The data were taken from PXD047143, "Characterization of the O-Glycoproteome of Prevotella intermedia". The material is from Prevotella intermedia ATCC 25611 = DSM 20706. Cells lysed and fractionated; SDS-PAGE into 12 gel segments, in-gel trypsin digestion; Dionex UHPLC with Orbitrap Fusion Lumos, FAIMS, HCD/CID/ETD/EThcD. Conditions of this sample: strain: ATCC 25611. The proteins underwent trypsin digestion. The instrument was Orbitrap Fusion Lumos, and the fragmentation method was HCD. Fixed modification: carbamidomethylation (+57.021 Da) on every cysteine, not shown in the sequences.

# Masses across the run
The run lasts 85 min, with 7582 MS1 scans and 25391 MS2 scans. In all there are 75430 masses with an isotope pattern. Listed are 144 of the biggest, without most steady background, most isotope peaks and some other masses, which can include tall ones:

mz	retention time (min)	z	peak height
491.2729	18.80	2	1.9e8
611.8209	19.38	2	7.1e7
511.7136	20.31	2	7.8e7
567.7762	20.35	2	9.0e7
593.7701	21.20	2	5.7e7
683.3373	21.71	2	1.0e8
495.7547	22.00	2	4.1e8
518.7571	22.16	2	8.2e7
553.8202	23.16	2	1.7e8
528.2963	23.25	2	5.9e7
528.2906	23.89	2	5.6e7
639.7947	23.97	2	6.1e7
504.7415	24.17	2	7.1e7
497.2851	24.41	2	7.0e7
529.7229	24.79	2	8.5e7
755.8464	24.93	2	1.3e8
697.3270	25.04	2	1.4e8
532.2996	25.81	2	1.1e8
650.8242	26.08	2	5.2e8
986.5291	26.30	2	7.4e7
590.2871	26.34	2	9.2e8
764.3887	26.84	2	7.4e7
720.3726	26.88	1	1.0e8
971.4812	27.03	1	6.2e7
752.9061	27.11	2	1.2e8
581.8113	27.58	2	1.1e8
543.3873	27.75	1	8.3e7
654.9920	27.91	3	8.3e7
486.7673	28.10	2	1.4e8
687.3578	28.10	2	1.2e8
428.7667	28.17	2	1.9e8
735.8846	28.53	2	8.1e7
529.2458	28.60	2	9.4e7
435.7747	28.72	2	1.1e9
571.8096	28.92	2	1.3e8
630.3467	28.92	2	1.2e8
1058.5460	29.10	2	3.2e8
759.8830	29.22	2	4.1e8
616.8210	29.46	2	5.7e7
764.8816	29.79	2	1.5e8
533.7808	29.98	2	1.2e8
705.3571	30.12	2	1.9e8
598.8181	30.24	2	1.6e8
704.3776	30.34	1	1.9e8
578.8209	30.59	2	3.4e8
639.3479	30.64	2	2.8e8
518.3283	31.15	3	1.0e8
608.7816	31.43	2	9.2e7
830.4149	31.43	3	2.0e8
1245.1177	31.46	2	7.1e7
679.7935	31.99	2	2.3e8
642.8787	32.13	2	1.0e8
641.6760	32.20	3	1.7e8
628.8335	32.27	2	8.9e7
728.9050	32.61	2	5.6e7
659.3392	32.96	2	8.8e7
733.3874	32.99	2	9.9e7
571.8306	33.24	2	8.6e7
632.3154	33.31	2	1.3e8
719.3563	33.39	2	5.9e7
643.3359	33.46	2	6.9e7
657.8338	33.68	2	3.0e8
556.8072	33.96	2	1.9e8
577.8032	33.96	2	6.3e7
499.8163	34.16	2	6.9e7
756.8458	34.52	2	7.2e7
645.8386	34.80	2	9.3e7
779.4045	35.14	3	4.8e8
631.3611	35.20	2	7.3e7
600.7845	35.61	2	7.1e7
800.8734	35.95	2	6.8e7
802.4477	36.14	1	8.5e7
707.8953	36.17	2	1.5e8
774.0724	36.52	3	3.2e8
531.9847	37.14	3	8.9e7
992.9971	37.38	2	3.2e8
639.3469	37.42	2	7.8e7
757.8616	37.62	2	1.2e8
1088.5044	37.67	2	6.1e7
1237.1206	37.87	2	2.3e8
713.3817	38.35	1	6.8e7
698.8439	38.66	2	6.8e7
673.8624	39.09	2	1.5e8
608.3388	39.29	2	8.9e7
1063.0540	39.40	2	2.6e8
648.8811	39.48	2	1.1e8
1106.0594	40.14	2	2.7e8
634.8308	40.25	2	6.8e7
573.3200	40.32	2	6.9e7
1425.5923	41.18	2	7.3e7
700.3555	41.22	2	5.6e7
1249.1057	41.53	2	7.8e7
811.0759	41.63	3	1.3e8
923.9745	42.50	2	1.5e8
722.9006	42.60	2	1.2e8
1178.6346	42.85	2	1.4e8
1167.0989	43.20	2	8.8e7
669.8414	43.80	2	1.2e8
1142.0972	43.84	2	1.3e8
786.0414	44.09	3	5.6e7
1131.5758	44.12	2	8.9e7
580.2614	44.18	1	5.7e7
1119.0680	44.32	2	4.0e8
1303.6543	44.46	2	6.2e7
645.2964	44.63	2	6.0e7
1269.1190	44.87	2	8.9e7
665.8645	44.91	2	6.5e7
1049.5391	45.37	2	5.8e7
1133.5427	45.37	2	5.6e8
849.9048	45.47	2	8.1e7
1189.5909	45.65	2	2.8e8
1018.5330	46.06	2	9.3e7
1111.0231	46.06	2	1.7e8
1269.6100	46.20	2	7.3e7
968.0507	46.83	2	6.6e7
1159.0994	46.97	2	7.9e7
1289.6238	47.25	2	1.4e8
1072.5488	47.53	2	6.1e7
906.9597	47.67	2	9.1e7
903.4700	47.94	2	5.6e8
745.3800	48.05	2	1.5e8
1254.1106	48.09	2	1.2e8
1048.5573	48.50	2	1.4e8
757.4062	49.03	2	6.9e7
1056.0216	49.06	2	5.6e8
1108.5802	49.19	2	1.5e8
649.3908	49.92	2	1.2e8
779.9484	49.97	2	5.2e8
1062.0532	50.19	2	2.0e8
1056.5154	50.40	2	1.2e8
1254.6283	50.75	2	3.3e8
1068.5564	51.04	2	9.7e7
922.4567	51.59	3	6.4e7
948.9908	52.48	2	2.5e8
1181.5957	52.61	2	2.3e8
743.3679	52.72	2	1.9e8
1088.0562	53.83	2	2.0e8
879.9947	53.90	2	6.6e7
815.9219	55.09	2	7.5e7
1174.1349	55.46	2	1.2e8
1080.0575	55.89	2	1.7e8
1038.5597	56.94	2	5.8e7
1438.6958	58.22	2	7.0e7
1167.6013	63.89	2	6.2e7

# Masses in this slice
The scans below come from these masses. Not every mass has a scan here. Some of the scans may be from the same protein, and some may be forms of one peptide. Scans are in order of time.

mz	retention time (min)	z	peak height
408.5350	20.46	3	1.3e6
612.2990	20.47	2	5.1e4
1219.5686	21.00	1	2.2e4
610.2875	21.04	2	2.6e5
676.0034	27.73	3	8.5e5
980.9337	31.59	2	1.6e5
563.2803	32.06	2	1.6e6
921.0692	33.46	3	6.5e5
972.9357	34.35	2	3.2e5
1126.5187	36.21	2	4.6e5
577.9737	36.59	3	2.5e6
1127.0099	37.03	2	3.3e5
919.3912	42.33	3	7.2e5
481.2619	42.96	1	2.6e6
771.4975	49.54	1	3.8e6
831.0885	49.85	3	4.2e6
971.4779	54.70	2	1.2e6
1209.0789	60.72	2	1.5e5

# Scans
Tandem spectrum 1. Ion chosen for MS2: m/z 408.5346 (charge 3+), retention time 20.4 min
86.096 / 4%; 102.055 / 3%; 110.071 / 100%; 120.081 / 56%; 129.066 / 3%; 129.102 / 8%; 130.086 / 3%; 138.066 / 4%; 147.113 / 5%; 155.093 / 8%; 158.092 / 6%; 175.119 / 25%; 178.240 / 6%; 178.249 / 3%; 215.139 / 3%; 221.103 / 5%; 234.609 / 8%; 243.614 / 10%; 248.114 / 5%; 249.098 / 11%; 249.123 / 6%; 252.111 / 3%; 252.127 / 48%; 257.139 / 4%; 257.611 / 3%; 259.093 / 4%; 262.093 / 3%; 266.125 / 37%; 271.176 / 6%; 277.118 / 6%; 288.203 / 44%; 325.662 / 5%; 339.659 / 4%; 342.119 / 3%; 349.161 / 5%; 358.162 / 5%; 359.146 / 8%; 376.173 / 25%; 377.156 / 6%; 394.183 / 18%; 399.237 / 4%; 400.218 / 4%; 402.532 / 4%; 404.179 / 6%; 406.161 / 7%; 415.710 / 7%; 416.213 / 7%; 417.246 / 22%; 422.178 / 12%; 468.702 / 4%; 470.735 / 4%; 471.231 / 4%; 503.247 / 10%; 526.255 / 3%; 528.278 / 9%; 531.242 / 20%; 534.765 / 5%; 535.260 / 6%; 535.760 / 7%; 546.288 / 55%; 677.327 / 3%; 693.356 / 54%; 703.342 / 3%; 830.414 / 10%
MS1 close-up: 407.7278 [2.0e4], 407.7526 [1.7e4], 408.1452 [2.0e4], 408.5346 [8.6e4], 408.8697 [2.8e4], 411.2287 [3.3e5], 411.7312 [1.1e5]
Assignment: HQQHFEEIR
Certainty: 0.99
Lower-ranked matches: -
Source protein: DUF349 domain-containing protein (CLI71_03890, A0A2A6EGV6)
Peak annotations: imm H = 110.071, imm F = 120.081, y4 = 546.288, y5 = 693.356, y2 = 288.203, b2 = 266.125, y1 = 175.119, b3-H2O = 376.173, y3 = 417.246, b4 = 531.242, b3 = 394.183, b2-NH3 = 249.098, a4 = 503.247, y6 = 830.414, y4-H2O = 528.278, internal FEE = 406.161, y8-NH3 2+ M+1 = 535.760, y6 2+ M+1 = 416.213, y6 2+ = 415.710, b3-NH3 = 377.156, y1-NH3 = 158.092, internal FE = 277.118, internal FE-CO = 249.123, y8-NH3 2+ = 535.260, y2-NH3 = 271.176, b6 2+ = 404.179, y8-H2O 2+ = 534.765, b2-H2O = 248.114, b5 2+ = 339.659, imm L/I = 86.096, b7 2+ = 468.702, y7-NH3 2+ = 471.231, internal EE = 259.093, y3-NH3 = 400.218, precursor-H2O 3+ = 402.532, y7-H2O 2+ = 470.735, y3-H2O = 399.237, imm E = 102.055, b4-NH3 2+ = 257.611

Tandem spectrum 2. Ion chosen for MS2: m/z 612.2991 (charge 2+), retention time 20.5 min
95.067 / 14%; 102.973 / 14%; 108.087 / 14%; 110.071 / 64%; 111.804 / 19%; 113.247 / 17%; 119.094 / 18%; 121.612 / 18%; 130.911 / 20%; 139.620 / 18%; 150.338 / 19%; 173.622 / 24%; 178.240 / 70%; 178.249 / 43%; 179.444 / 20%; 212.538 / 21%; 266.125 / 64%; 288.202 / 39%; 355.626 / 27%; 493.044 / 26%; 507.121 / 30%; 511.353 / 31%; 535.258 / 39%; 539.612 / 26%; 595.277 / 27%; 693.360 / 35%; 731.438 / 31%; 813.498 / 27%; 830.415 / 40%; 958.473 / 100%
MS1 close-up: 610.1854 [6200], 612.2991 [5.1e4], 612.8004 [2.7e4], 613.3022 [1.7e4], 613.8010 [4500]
The same neutral mass as scan 1, at another charge and at about the same time. Recurring here: scan 1's b2, y2, y5 and y6.
Assignment: HQQHFEEIR
Certainty: 0.99
Lower-ranked matches: -
Source protein: DUF349 domain-containing protein (CLI71_03890, A0A2A6EGV6)
Peak annotations: y7 = 958.473, b2 = 266.125, imm H = 110.071, y6 = 830.415, y2 = 288.202, y8-NH3 2+ = 535.258, y5 = 693.360

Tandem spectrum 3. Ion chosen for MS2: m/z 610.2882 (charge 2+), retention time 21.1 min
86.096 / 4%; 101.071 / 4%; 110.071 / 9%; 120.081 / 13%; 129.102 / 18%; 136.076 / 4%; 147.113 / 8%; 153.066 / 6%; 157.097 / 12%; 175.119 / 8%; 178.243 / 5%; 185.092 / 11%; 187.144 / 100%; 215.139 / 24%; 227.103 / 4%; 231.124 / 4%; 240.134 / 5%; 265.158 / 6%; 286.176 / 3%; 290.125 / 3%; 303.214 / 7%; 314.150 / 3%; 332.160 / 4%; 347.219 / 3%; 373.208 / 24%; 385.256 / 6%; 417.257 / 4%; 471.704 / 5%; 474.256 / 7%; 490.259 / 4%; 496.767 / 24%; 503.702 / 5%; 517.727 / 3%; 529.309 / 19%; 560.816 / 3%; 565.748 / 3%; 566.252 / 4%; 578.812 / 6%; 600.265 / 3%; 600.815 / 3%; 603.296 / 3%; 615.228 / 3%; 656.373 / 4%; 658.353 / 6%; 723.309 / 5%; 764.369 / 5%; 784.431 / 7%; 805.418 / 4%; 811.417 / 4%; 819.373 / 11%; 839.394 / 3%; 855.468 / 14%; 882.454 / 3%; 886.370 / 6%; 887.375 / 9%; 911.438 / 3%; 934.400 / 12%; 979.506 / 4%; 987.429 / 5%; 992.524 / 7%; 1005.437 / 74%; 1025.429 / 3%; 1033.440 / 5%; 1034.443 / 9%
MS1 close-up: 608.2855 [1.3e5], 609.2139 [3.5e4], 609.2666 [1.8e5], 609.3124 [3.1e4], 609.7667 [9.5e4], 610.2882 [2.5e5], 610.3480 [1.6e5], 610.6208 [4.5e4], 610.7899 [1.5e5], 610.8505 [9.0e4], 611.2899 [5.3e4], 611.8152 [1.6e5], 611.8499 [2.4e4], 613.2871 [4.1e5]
Assignment: TIADSEETPEK
Certainty: 0.99
Lower-ranked matches: -
Source protein: DUF349 domain-containing protein (CLI71_03890, A0A2A6EGV6)
Peak annotations: a2 = 187.144, y9 = 1005.437, b2 = 215.139, y3 = 373.208, y1-H2O = 129.102, y8 = 934.400, y7 = 819.373, y1 = 147.113, y4 = 474.256, y9-H2O = 987.429, internal PE = 227.103, imm L/I = 86.096, b3 = 286.176, y5 = 603.296
Further peaks fit a co-eluting peptide: VKHAQGVDIPR, 2+, precursor 610.35. Ions: y1 = 175.119, y3 = 385.256, y6 = 656.373, y7 = 784.431, y8 = 855.468, y9 = 992.524

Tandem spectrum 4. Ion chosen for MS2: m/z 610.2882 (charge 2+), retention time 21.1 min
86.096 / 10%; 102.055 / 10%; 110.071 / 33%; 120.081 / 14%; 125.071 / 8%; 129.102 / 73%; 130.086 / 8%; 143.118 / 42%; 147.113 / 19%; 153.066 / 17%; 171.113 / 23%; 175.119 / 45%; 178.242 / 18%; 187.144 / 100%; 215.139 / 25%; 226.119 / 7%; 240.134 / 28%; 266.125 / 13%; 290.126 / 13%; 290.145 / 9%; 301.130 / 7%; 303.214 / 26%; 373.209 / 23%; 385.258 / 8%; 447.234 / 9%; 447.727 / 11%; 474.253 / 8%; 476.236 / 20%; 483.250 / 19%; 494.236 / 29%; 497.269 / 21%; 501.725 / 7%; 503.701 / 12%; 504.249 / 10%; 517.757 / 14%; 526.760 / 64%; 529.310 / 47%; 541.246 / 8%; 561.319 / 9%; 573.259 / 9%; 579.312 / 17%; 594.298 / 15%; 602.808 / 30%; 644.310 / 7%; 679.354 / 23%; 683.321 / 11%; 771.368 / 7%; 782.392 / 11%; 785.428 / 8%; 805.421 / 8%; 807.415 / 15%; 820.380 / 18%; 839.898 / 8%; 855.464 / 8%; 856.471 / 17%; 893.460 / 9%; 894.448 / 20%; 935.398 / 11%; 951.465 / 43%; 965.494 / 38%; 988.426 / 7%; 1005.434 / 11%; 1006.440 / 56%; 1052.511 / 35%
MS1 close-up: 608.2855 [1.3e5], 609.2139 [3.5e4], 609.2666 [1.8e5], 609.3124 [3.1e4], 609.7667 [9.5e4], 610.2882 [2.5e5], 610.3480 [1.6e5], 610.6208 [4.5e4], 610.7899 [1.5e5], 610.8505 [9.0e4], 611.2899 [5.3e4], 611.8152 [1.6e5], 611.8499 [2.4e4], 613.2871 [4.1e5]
The same precursor as scan 3 and at about the same time. The peaks in common include that scan's b2, y1, y3, y4 and y9.
Assignment: TIADSEETPEK
Certainty: 0.90
Lower-ranked matches: -
Source protein: DUF349 domain-containing protein (CLI71_03890, A0A2A6EGV6)
Peak annotations: a2 = 187.144, y1-H2O = 129.102, b2 = 215.139, y3 = 373.209, y1 = 147.113, y9 = 1005.434, imm E = 102.055, imm L/I = 86.096, y4 = 474.253, y1-NH3 = 130.086

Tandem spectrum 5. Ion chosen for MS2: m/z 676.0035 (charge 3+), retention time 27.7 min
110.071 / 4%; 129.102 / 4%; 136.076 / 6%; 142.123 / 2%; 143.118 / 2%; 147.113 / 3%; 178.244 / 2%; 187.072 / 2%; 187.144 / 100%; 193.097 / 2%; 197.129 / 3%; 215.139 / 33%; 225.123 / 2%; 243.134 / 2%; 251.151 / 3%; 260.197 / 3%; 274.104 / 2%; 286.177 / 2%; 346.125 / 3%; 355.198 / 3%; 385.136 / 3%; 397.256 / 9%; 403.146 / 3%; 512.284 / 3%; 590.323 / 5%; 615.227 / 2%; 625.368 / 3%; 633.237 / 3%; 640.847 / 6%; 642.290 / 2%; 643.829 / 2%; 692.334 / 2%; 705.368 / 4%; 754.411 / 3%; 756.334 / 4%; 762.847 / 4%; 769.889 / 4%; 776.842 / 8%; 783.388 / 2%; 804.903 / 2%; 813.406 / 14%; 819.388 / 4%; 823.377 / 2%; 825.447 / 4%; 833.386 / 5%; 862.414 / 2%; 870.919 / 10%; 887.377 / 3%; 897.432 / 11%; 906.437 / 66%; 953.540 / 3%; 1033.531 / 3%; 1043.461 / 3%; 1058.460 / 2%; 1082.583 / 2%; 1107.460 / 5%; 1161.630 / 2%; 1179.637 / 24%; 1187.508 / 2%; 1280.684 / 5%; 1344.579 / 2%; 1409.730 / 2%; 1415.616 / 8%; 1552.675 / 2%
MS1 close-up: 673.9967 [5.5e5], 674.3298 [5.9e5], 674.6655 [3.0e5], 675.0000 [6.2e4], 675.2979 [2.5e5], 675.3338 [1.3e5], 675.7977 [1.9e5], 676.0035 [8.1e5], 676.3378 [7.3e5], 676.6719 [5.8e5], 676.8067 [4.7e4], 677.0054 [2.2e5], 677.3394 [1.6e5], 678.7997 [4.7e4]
Compared with scan 3, this peptide measures about 806.43 Da heavier. Recurring here: that scan's b2, b3 and y1. Shifted by that mass: scan 3's y3 to 1179.637 (y10 here), y4 to 1280.684 (y11 here), y5 to 1409.730 (y12 here).
Assignment: TIADSEETPEKAEIDHLK
Certainty: 0.99
Lower-ranked matches: -
Source protein: DUF349 domain-containing protein (CLI71_03890, A0A2A6EGV6)
Peak annotations: a2 = 187.144, y16 2+ = 906.437, b2 = 215.139, y10 = 1179.637, y14 2+ = 813.406, y16-H2O 2+ = 897.432, y15 2+ = 870.919, y3 = 397.256, y11 2+ = 640.847, y10 2+ = 590.323, y11 = 1280.684, y1-H2O = 129.102, imm H = 110.071, y12 2+ = 705.368, y7 = 825.447, y13 2+ = 769.889, y1 = 147.113, y2 = 260.197, y6 = 754.411, y5 = 625.368, b2-H2O = 197.129, internal PEK = 355.198, y4 = 512.284, internal HL = 251.151, y8 = 953.540, internal SEE = 346.125, internal ADSE = 403.146, y10-H2O = 1161.630, b3 = 286.177, y12 = 1409.730, internal AD = 187.072, internal ADS = 274.104, y9 = 1082.583
Further peaks fit a co-eluting peptide: EIGYMNGM[Oxidation]YQK, 2+, precursor 675.30. Ions: b2 = 243.134, y5 = 642.290, y6 = 756.334, y7 = 887.377, y9 = 1107.460

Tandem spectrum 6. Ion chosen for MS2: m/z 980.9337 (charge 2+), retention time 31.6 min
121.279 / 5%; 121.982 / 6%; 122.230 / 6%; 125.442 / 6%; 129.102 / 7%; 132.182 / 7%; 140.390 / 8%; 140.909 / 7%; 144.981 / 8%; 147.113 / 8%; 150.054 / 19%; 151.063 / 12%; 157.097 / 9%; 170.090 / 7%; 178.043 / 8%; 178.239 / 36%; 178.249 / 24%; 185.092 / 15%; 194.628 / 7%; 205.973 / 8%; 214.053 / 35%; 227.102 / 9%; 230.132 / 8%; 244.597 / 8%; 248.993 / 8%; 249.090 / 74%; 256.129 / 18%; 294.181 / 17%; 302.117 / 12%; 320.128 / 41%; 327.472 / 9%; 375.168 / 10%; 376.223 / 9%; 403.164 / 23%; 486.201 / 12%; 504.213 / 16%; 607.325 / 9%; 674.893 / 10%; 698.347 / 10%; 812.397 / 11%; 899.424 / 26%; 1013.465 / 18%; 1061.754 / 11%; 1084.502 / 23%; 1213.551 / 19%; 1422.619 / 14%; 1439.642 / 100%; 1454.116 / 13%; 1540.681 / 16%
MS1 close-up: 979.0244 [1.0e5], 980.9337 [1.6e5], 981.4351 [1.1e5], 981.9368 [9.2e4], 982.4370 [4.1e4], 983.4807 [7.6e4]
Assignment: TM[Oxidation]ATTPEEANSNFQEFK
Certainty: 0.99
Lower-ranked matches: -
Source protein: DUF349 domain-containing protein (CLI71_03890, A0A2A6EGV6)
Peak annotations: y12 = 1439.642, b2 = 249.090, b3 = 320.128, y7 = 899.424, y9 = 1084.502, b4-H2O = 403.164, y10 = 1213.551, y8 = 1013.465, b3-CH4SO = 256.129, y2 = 294.181, b5-H2O = 504.213, y13 = 1540.681, b2-CH4SO = 185.092, y12-NH3 = 1422.619, b3-H2O = 302.117, y6 = 812.397, y5 = 698.347, internal PE = 227.102, y1 = 147.113, y1-H2O = 129.102

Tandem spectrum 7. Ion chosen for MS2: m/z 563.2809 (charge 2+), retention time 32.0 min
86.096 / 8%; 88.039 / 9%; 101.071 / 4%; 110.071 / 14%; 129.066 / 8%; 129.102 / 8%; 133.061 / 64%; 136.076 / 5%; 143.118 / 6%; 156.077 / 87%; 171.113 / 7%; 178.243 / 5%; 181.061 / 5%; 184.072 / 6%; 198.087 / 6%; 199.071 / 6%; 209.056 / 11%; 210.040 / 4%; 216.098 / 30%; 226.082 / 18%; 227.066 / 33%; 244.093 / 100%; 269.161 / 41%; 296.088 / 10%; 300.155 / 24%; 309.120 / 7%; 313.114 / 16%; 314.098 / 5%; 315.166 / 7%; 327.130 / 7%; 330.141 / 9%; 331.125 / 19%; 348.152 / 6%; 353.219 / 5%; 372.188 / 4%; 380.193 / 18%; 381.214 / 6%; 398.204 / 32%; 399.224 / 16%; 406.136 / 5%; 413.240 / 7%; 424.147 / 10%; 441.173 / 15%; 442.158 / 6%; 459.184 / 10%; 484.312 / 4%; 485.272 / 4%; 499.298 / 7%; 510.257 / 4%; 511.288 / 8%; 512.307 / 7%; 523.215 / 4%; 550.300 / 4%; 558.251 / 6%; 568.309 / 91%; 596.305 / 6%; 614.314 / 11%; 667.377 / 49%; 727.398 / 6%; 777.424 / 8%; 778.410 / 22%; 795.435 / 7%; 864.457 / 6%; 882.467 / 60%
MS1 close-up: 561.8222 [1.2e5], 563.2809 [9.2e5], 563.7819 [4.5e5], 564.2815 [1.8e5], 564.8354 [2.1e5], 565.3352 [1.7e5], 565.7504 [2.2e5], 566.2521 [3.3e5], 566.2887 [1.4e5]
Assignment: unassigned

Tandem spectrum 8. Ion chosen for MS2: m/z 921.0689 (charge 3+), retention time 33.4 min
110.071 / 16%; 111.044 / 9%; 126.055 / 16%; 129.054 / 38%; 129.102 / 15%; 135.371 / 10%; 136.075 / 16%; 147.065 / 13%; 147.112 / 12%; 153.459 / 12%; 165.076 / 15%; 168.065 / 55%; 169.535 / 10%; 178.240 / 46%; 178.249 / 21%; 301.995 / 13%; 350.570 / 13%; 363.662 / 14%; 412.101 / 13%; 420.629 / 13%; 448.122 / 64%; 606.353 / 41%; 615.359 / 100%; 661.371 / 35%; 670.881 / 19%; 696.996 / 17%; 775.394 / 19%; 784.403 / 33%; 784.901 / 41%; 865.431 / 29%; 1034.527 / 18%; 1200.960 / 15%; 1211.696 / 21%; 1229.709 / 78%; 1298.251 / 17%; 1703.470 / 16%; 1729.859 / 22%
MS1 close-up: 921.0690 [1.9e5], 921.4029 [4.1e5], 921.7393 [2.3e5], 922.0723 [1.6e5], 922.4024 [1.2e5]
Assignment: none found

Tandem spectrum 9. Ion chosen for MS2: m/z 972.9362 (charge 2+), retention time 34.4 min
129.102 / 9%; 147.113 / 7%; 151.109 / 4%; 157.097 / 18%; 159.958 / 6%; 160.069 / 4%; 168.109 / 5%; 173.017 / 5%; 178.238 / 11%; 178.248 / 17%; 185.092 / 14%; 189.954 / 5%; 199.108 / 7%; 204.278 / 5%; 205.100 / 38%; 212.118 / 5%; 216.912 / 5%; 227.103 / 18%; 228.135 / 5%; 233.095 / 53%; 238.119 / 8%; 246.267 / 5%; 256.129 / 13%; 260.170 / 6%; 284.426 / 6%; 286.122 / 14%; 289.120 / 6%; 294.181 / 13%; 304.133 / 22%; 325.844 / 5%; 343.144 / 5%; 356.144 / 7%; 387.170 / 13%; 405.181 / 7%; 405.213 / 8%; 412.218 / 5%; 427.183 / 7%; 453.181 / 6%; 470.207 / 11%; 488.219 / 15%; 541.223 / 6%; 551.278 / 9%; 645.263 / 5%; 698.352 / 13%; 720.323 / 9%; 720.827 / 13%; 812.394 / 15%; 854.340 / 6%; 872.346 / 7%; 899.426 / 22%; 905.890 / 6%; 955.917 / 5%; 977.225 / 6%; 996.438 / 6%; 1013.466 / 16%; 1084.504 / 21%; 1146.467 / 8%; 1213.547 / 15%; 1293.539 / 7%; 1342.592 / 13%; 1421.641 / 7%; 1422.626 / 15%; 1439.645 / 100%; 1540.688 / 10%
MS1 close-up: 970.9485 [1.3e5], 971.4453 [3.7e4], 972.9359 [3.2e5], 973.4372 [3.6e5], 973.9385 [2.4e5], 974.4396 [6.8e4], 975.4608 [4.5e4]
Relative to scan 6, this peptide measures about 16.00 Da lighter. Shared peaks include scan 6's y5, y6, y7, y8, y9, y10, y12 and y13. Moved by the same mass: that scan's b2 to 233.095, b3 to 304.133.
Assignment: TMATTPEEANSNFQEFK
Certainty: 0.99
Lower-ranked matches: -
Source protein: DUF349 domain-containing protein (CLI71_03890, A0A2A6EGV6)
Peak annotations: y12 = 1439.645, b2 = 233.095, a2 = 205.100, y7 = 899.426, b3 = 304.133, y9 = 1084.504, internal PE = 227.103, y8 = 1013.466, y10 = 1213.547, y12-NH3 = 1422.626, b5-H2O = 488.219, y6 = 812.394, b3-H2O = 286.122, y12 2+ M+1 = 720.827, y2 = 294.181, b4-H2O = 387.170, y11 = 1342.592, y5 = 698.352, y13 = 1540.688, y12 2+ = 720.323, y1-H2O = 129.102, y4 = 551.278, y3-H2O = 405.213, y12-H2O = 1421.641, internal PEEA = 427.183, b4 = 405.181, internal PEE = 356.144, y1 = 147.113, internal TP = 199.108, internal PEEAN = 541.223, y8-NH3 = 996.438

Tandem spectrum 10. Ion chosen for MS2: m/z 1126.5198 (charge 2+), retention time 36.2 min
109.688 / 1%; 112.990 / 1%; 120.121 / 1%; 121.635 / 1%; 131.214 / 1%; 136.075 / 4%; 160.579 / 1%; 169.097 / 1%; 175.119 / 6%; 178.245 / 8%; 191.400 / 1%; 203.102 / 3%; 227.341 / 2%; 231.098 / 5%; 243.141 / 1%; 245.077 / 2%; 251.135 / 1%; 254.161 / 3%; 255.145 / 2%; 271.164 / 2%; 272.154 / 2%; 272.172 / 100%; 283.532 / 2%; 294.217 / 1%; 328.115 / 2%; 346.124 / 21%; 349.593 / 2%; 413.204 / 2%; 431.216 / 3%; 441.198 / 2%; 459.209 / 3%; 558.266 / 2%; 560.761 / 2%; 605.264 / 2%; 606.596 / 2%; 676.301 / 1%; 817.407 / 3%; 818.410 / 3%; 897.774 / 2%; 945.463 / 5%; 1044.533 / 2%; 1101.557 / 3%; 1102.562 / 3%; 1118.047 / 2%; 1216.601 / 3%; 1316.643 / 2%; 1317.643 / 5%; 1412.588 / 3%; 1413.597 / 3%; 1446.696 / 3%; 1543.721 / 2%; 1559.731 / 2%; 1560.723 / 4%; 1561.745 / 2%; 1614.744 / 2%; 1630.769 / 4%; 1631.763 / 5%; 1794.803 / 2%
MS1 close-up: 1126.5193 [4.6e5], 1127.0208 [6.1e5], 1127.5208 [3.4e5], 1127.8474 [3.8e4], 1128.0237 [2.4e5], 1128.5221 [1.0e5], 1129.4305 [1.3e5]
Assignment: TEDLYANETNGVQSTELDPR
Certainty: 0.99
Lower-ranked matches: -
Source protein: tRNA (guanine-N(7)-)-methyltransferase (trmB, A0A2D3N998)
Peak annotations: y2 = 272.172, b3 = 346.124, y1 = 175.119, y15 M+1 = 1631.763, y8 = 945.463, b2 = 231.098, y15 = 1630.769, y14 M+1 = 1560.723, imm Y = 136.075, y10 M+1 = 1102.562, y10 = 1101.557, y2-H2O = 254.161, b4 = 459.209, a2 = 203.102, a4 = 431.216, y7 M+1 = 818.410, y7 = 817.407, y14 = 1559.731, b3-H2O = 328.115, internal ED = 245.077, y12 = 1316.643, y2-NH3 = 255.145, b4-H2O = 441.198, y9 = 1044.533

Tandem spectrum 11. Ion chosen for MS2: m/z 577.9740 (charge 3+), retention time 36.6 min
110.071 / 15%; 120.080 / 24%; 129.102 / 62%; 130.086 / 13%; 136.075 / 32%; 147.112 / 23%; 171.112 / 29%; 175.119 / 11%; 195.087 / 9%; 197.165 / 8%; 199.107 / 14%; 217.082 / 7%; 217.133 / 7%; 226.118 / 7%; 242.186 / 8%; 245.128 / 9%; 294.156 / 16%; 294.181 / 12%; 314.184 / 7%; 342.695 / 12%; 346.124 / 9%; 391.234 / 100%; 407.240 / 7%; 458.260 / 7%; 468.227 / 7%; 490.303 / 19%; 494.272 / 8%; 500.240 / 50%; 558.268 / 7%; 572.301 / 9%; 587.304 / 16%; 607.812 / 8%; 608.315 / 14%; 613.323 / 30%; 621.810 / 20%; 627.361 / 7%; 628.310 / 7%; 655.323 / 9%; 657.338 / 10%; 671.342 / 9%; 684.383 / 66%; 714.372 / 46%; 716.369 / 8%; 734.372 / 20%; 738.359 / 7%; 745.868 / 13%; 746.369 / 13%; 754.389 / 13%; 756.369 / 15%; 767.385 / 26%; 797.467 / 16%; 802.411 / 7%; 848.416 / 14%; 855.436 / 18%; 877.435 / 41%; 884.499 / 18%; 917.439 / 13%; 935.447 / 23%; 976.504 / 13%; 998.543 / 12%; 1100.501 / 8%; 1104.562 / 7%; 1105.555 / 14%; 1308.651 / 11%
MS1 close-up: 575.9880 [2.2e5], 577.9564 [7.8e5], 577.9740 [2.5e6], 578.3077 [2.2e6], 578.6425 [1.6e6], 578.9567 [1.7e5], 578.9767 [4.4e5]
Assignment: KLTDEFNSIGHVPFK
Certainty: 0.99
Lower-ranked matches: -
Source protein: DUF349 domain-containing protein (CLI71_03890, A0A2A6EGV6)
Peak annotations: y3 = 391.234, y6 = 684.383, y1-H2O = 129.102, internal IG = 171.112, imm F = 120.080, b8 = 935.447, y1 = 147.112, b6 = 734.372, b11 2+ = 621.810, y4 = 490.303, y8 = 884.499, b5 2+ = 294.156, y7 = 797.467, b5 = 587.304, imm H = 110.071, b10 = 1105.555, b7 = 848.416, y13 2+ M+1 = 746.369, b8-H2O = 917.439, y13 2+ = 745.868, y1-NH3 = 130.086, y6 2+ = 342.695, y2 = 294.181, y9 = 998.543, precursor-NH3 3+ = 572.301, b12 2+ = 671.342, internal PF = 245.128, internal TDE = 346.124, internal GH = 195.087, b2 = 242.186, y14 2+ = 802.411, b8 2+ = 468.227, internal IGHV = 407.240, y5 2+ = 314.184, b4 = 458.260, y5 = 627.361, internal TD = 217.082, internal PF-CO = 217.133
Further peaks fit a co-eluting peptide: TPPQGFQVYTLGMHR, 3+, precursor 577.96. Ions: y1 = 175.119, b2 = 199.107, y4 = 500.240, y5 = 613.323, b6 = 628.310, y6 = 714.372, b7 = 756.369, b8 = 855.436, y7 = 877.435, y8 = 976.504, y9 = 1104.562, y11 = 1308.651

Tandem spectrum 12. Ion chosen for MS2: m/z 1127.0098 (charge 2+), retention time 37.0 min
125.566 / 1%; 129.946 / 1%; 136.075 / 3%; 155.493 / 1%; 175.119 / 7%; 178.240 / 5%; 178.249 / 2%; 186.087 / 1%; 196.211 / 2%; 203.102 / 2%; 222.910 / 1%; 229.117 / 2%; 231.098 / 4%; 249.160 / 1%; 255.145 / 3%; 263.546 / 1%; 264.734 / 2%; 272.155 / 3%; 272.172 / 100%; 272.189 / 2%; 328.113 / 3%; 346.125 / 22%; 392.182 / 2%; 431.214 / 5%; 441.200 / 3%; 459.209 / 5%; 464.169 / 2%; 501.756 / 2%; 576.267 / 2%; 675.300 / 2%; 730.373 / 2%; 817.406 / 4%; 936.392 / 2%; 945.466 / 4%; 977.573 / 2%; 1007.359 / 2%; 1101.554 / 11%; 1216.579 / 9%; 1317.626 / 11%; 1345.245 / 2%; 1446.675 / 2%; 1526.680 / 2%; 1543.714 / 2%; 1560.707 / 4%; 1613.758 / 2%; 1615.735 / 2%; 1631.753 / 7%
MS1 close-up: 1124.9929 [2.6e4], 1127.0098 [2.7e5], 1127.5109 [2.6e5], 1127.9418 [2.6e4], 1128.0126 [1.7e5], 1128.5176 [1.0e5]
Compared with scan 10, this peptide measures about 0.98 Da heavier. Recurring here: that scan's b2, b3, b4, y1, y2, y7, y8 and y10. Moved by the same mass: that scan's y12 to 1317.626, y14 to 1560.707, y15 to 1631.753.
Assignment: TEDLYANETN[Deamidated]GVQSTELDPR
Certainty: 0.99
Lower-ranked matches: -
Source protein: tRNA (guanine-N(7)-)-methyltransferase (trmB, A0A2D3N998)
Peak annotations: y2 = 272.172, b3 = 346.125, y10 = 1101.554, y12 = 1317.626, y11 = 1216.579, y15 = 1631.753, y1 = 175.119, b4 = 459.209, a4 = 431.214, y14 = 1560.707, y7 = 817.406, y8 = 945.466, b2 = 231.098, b3-H2O = 328.113, y2-NH3 = 255.145, b4-H2O = 441.200, imm Y = 136.075, b8 = 936.392, y6 = 730.373, internal DLY = 392.182, y13 = 1446.675, b6-H2O = 675.300, a2 = 203.102, internal DL = 229.117, internal AN = 186.087

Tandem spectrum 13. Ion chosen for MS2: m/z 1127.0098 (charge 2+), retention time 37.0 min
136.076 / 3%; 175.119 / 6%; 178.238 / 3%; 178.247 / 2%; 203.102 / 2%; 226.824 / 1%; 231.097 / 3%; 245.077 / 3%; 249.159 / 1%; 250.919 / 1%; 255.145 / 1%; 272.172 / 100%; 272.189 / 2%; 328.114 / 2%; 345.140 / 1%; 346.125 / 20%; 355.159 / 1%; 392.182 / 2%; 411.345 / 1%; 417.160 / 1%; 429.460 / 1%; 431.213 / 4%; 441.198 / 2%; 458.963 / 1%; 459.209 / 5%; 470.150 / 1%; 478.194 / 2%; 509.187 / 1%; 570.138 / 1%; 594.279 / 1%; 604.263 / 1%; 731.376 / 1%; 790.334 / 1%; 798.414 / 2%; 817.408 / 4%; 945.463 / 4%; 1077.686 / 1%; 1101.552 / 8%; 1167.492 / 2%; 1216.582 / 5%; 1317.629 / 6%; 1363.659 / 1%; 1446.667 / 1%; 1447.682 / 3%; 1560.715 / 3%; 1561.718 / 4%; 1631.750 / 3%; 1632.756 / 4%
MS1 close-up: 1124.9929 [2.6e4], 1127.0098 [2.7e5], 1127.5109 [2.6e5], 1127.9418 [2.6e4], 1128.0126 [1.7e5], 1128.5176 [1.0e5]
Same precursor as scan 12 and at about the same time. The peaks in common include that scan's y7, y8, y10, y11, y12, y13, y14 and y15.
Assignment: TEDLYANETN[Deamidated]GVQSTELDPR
Certainty: 0.99
Lower-ranked matches: -
Source protein: tRNA (guanine-N(7)-)-methyltransferase (trmB, A0A2D3N998)
Peak annotations: y2 = 272.172, b3 = 346.125, y10 = 1101.552, y12 = 1317.629, y1 = 175.119, y11 = 1216.582, b4 = 459.209, y14 M+1 = 1561.718, y15 M+1 = 1632.756, a4 = 431.213, y8 = 945.463, y7 = 817.408, b2 = 231.097, imm Y = 136.076, y14 = 1560.715, y15 = 1631.750, internal ED = 245.077, y13 M+1 = 1447.682, b3-H2O = 328.114, a2 = 203.102, internal YANE = 478.194, internal DLY = 392.182, b4-H2O = 441.198, b5-H2O = 604.263, y13 = 1446.667, y2-NH3 = 255.145, internal NET = 345.140

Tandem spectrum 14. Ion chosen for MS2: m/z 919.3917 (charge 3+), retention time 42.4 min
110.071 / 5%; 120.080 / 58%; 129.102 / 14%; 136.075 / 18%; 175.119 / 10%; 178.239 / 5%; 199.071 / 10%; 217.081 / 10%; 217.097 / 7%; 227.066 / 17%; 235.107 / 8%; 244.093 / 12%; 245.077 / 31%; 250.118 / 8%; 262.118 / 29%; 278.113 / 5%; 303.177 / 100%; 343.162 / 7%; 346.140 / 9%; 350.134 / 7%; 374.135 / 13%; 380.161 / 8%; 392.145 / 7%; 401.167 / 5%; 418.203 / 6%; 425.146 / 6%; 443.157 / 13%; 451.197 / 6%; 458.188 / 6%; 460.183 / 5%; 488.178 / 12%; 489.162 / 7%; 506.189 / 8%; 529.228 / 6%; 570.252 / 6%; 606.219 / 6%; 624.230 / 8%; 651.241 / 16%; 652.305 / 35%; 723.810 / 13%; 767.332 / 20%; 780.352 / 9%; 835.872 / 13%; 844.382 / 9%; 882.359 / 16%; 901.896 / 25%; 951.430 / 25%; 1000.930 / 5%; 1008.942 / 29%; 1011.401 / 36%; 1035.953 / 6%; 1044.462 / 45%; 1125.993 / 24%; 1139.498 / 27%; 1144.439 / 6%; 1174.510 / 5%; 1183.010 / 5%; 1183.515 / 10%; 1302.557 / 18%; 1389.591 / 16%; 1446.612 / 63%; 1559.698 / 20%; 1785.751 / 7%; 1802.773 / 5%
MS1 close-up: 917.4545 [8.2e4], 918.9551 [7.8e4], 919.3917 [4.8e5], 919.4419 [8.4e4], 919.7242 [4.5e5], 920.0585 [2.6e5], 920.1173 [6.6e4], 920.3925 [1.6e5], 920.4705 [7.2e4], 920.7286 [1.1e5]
Assignment: EDFNYADVDQLGSYKEDDSFDQR
Certainty: 0.99
Lower-ranked matches: -
Source protein: Phosphoglucosamine mutase (glmM, A0A2D3LMN5)
Peak annotations: y2 = 303.177, y12 = 1446.612, imm F = 120.080, y18 2+ = 1044.462, y8 = 1011.401, y5 = 652.305, b2 = 245.077, internal FN = 262.118, y17 2+ = 1008.942, y9 = 1139.498, y16 2+ = 951.430, y15 2+ = 901.896, y19 2+ = 1125.993, y13 = 1559.698, y6 = 767.332, imm Y = 136.075, y10 = 1302.557, b2-H2O = 227.066, y11 = 1389.591, b5-H2O = 651.241, y7 = 882.359, b3-H2O = 374.135, y12 2+ = 723.810, y14-NH3 2+ = 835.872, internal DQ = 244.093, b4-H2O = 488.178, y1 = 175.119, y20 2+ M+1 = 1183.515, a2 = 217.081, y13 2+ = 780.352, y14 2+ = 844.382, internal NY-CO = 250.118, b4 = 506.189, internal YA = 235.107, internal YAD = 350.134, b4-NH3 = 489.162, internal VDQ = 343.162, b3 = 392.145, y15-NH3 = 1785.751, y18-NH3 2+ = 1035.953, y3 = 418.203, internal DVDQ = 458.188, y9 2+ = 570.252, internal NY = 278.113, internal ADVD = 401.167, y15 = 1802.773, y20 2+ = 1183.010, y20-NH3 2+ = 1174.510

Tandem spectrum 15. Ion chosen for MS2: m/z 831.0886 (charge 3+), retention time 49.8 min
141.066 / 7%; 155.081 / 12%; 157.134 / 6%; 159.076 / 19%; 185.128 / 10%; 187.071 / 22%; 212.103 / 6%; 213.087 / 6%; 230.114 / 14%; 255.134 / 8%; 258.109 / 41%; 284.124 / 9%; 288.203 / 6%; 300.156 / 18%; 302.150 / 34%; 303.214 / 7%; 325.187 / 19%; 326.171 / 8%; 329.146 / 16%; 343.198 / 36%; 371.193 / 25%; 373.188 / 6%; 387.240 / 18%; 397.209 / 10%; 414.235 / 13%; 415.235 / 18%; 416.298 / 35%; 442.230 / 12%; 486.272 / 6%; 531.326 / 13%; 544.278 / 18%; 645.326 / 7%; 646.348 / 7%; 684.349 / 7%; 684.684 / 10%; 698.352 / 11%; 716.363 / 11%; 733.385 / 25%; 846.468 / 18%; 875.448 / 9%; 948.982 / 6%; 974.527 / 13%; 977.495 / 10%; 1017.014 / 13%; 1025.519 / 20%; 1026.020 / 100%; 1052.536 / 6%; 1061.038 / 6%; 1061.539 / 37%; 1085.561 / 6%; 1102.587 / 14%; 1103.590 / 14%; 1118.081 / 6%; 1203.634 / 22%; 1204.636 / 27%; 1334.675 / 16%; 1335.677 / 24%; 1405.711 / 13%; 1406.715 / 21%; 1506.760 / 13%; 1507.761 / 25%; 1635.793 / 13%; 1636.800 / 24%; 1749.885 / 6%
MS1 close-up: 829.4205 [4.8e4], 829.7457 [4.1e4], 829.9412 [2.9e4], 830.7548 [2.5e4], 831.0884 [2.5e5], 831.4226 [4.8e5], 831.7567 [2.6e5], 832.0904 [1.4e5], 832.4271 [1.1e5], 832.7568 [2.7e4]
Assignment: no reliable match

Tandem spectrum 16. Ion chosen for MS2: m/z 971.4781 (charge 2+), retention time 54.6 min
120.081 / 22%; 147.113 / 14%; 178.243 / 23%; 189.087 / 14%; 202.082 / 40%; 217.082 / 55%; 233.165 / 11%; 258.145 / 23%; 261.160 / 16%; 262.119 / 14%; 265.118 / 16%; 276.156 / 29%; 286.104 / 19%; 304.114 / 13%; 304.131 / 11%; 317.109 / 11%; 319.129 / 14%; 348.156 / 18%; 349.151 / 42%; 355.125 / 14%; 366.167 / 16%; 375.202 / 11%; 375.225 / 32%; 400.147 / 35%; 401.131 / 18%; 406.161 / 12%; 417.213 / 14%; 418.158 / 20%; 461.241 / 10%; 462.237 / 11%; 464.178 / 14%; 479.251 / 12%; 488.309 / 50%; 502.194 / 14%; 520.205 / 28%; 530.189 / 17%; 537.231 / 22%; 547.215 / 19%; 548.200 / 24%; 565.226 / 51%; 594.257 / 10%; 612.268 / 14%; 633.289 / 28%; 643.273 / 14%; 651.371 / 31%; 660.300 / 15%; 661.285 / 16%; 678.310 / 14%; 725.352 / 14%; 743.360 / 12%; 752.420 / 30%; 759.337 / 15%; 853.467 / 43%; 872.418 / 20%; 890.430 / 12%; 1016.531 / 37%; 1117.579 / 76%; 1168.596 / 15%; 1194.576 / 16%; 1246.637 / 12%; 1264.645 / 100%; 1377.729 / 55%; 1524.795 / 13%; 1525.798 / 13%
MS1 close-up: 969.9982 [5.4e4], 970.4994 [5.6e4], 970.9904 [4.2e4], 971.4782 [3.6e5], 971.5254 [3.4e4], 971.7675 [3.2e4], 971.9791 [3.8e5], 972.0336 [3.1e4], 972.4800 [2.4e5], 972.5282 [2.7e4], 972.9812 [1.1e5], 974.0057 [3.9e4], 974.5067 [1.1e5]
Assignment: TDSNFLFTYTTYLVEK
Certainty: 0.99
Lower-ranked matches: -
Source protein: tRNA (guanine-N(7)-)-methyltransferase (trmB, A0A2D3N998)
Peak annotations: y10 = 1264.645, y9 = 1117.579, b2 = 217.082, y11 = 1377.729, b5 = 565.226, y4 = 488.309, y7 = 853.467, internal SNF = 349.151, internal SN = 202.082, y8 = 1016.531, b4-H2O = 400.147, y3 = 375.225, y5 = 651.371, y6 = 752.420, y2 = 276.156, b5-NH3 = 548.200, y2-H2O = 258.145, imm F = 120.081, a5 = 537.231, b4 = 418.158, b3-H2O = 286.104, b5-H2O = 547.215, b4-NH3 = 401.131, internal TYT-H2O = 348.156, internal TYT = 366.167, internal TY = 265.118, b6-NH3 = 661.285, internal FL = 261.160, b6-H2O = 660.300, b6 = 678.310, internal NF = 262.119, y1 = 147.113, a2 = 189.087, internal DSNF = 464.178, y12 M+1 = 1525.798, b3 = 304.114, y12 = 1524.795, internal TTYL = 479.251, y10-H2O = 1246.637, internal SNFL = 462.237, internal DSN = 317.109, internal NFL = 375.202, internal FL-CO = 233.165

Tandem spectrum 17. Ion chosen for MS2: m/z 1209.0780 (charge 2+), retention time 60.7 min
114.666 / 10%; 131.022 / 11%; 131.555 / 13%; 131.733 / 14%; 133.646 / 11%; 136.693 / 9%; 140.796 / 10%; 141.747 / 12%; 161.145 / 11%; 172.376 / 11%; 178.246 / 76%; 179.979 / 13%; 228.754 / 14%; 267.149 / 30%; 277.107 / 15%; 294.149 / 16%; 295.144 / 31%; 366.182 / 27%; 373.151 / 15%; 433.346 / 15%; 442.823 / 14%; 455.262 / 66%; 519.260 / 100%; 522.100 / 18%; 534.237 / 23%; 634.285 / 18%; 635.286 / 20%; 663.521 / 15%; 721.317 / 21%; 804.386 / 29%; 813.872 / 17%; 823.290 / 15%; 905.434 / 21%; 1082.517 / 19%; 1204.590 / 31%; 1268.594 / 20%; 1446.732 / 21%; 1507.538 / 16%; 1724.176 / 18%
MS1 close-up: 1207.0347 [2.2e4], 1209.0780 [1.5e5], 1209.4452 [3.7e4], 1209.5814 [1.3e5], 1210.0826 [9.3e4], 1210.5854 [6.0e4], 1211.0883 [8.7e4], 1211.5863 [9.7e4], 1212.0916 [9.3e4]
Assignment: FFAANEVQEIWLTFSDPQM[Oxidation]K
Certainty: 0.90
Lower-ranked matches: -
Source protein: a variant or close relative of tRNA (guanine-N(7)-)-methyltransferase (trmB, A0A2D3N998)
Peak annotations: y4 = 519.260, y4-CH4SO = 455.262, b2 = 295.144, y10-CH4SO = 1204.590, a2 = 267.149, y7-CH4SO = 804.386, b3 = 366.182, b5-NH3 = 534.237, y8-CH4SO = 905.434, y12-CH4SO = 1446.732, y6 = 721.317, y10 = 1268.594, y9 = 1082.517, y5 = 634.285, y2 = 294.149, internal PQM[Oxidation] = 373.151

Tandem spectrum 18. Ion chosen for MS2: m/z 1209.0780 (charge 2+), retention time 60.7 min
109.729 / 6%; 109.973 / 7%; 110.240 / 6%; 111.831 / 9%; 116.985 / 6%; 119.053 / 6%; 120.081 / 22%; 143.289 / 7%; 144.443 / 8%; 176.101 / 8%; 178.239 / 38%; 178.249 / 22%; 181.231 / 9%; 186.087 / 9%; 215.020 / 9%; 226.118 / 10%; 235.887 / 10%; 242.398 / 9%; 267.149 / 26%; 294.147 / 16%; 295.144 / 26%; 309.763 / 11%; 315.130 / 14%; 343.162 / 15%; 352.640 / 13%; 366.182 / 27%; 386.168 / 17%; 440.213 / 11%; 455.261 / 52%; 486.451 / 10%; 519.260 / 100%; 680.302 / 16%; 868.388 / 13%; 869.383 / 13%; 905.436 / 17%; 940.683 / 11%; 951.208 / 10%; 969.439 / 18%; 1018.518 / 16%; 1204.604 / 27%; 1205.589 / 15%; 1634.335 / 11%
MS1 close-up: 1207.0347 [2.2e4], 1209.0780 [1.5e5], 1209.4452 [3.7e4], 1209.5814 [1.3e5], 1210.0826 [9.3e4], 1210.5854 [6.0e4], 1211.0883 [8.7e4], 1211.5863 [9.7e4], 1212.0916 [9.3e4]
Same precursor as scan 17 and at about the same time. Shared peaks include scan 17's b2, b3, y2 and y4.
Assignment: FFAANEVQEIWLTFSDPQM[Oxidation]K
Certainty: 0.90
Lower-ranked matches: -
Source protein: a variant or close relative of tRNA (guanine-N(7)-)-methyltransferase (trmB, A0A2D3N998)
Peak annotations: y4 = 519.260, y4-CH4SO = 455.261, b3 = 366.182, y10-CH4SO = 1204.604, a2 = 267.149, b2 = 295.144, imm F = 120.081, y8 = 969.439, y8-CH4SO = 905.436, internal AANE = 386.168, y9-CH4SO = 1018.518, b6 = 680.302, y2 = 294.147, internal NEV = 343.162, internal ANE = 315.130, y7 = 868.388

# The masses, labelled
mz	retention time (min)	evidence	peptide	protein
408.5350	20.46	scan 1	HQQHFEEIR	DUF349 domain-containing protein (A0A2A6EGV6)
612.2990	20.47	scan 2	HQQHFEEIR	DUF349 domain-containing protein (A0A2A6EGV6)
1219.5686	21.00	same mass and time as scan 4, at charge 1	TIADSEETPEK	DUF349 domain-containing protein (A0A2A6EGV6)
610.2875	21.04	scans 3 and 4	TIADSEETPEK	DUF349 domain-containing protein (A0A2A6EGV6)
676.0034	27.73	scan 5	TIADSEETPEKAEIDHLK	DUF349 domain-containing protein (A0A2A6EGV6)
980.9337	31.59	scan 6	TM[Oxidation]ATTPEEANSNFQEFK	DUF349 domain-containing protein (A0A2A6EGV6)
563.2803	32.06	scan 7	unassigned	-
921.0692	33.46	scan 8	unassigned	-
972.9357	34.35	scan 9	TMATTPEEANSNFQEFK	DUF349 domain-containing protein (A0A2A6EGV6)
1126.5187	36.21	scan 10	TEDLYANETNGVQSTELDPR	trmB
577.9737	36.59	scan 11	KLTDEFNSIGHVPFK	DUF349 domain-containing protein (A0A2A6EGV6)
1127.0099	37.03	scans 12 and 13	TEDLYANETN[Deamidated]GVQSTELDPR	trmB
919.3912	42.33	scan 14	EDFNYADVDQLGSYKEDDSFDQR	glmM
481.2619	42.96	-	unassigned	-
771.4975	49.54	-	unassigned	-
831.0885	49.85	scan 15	unassigned	-
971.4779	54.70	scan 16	TDSNFLFTYTTYLVEK	trmB
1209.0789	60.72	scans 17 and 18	FFAANEVQEIWLTFSDPQM[Oxidation]K	a variant or close relative of trmB

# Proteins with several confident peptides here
- Scans 1, 2, 3, 4, 5, 6, 9 and 11: 5 peptides of DUF349 domain-containing protein (CLI71_03890, A0A2A6EGV6). These scans cover residues 73-90, 167-183, 295-303 and 496-510 of its 626 residues.
- Scans 10, 12, 13, 16, 17 and 18: 3 peptides of tRNA (guanine-N(7)-)-methyltransferase (trmB, A0A2D3N998) or of its close relatives.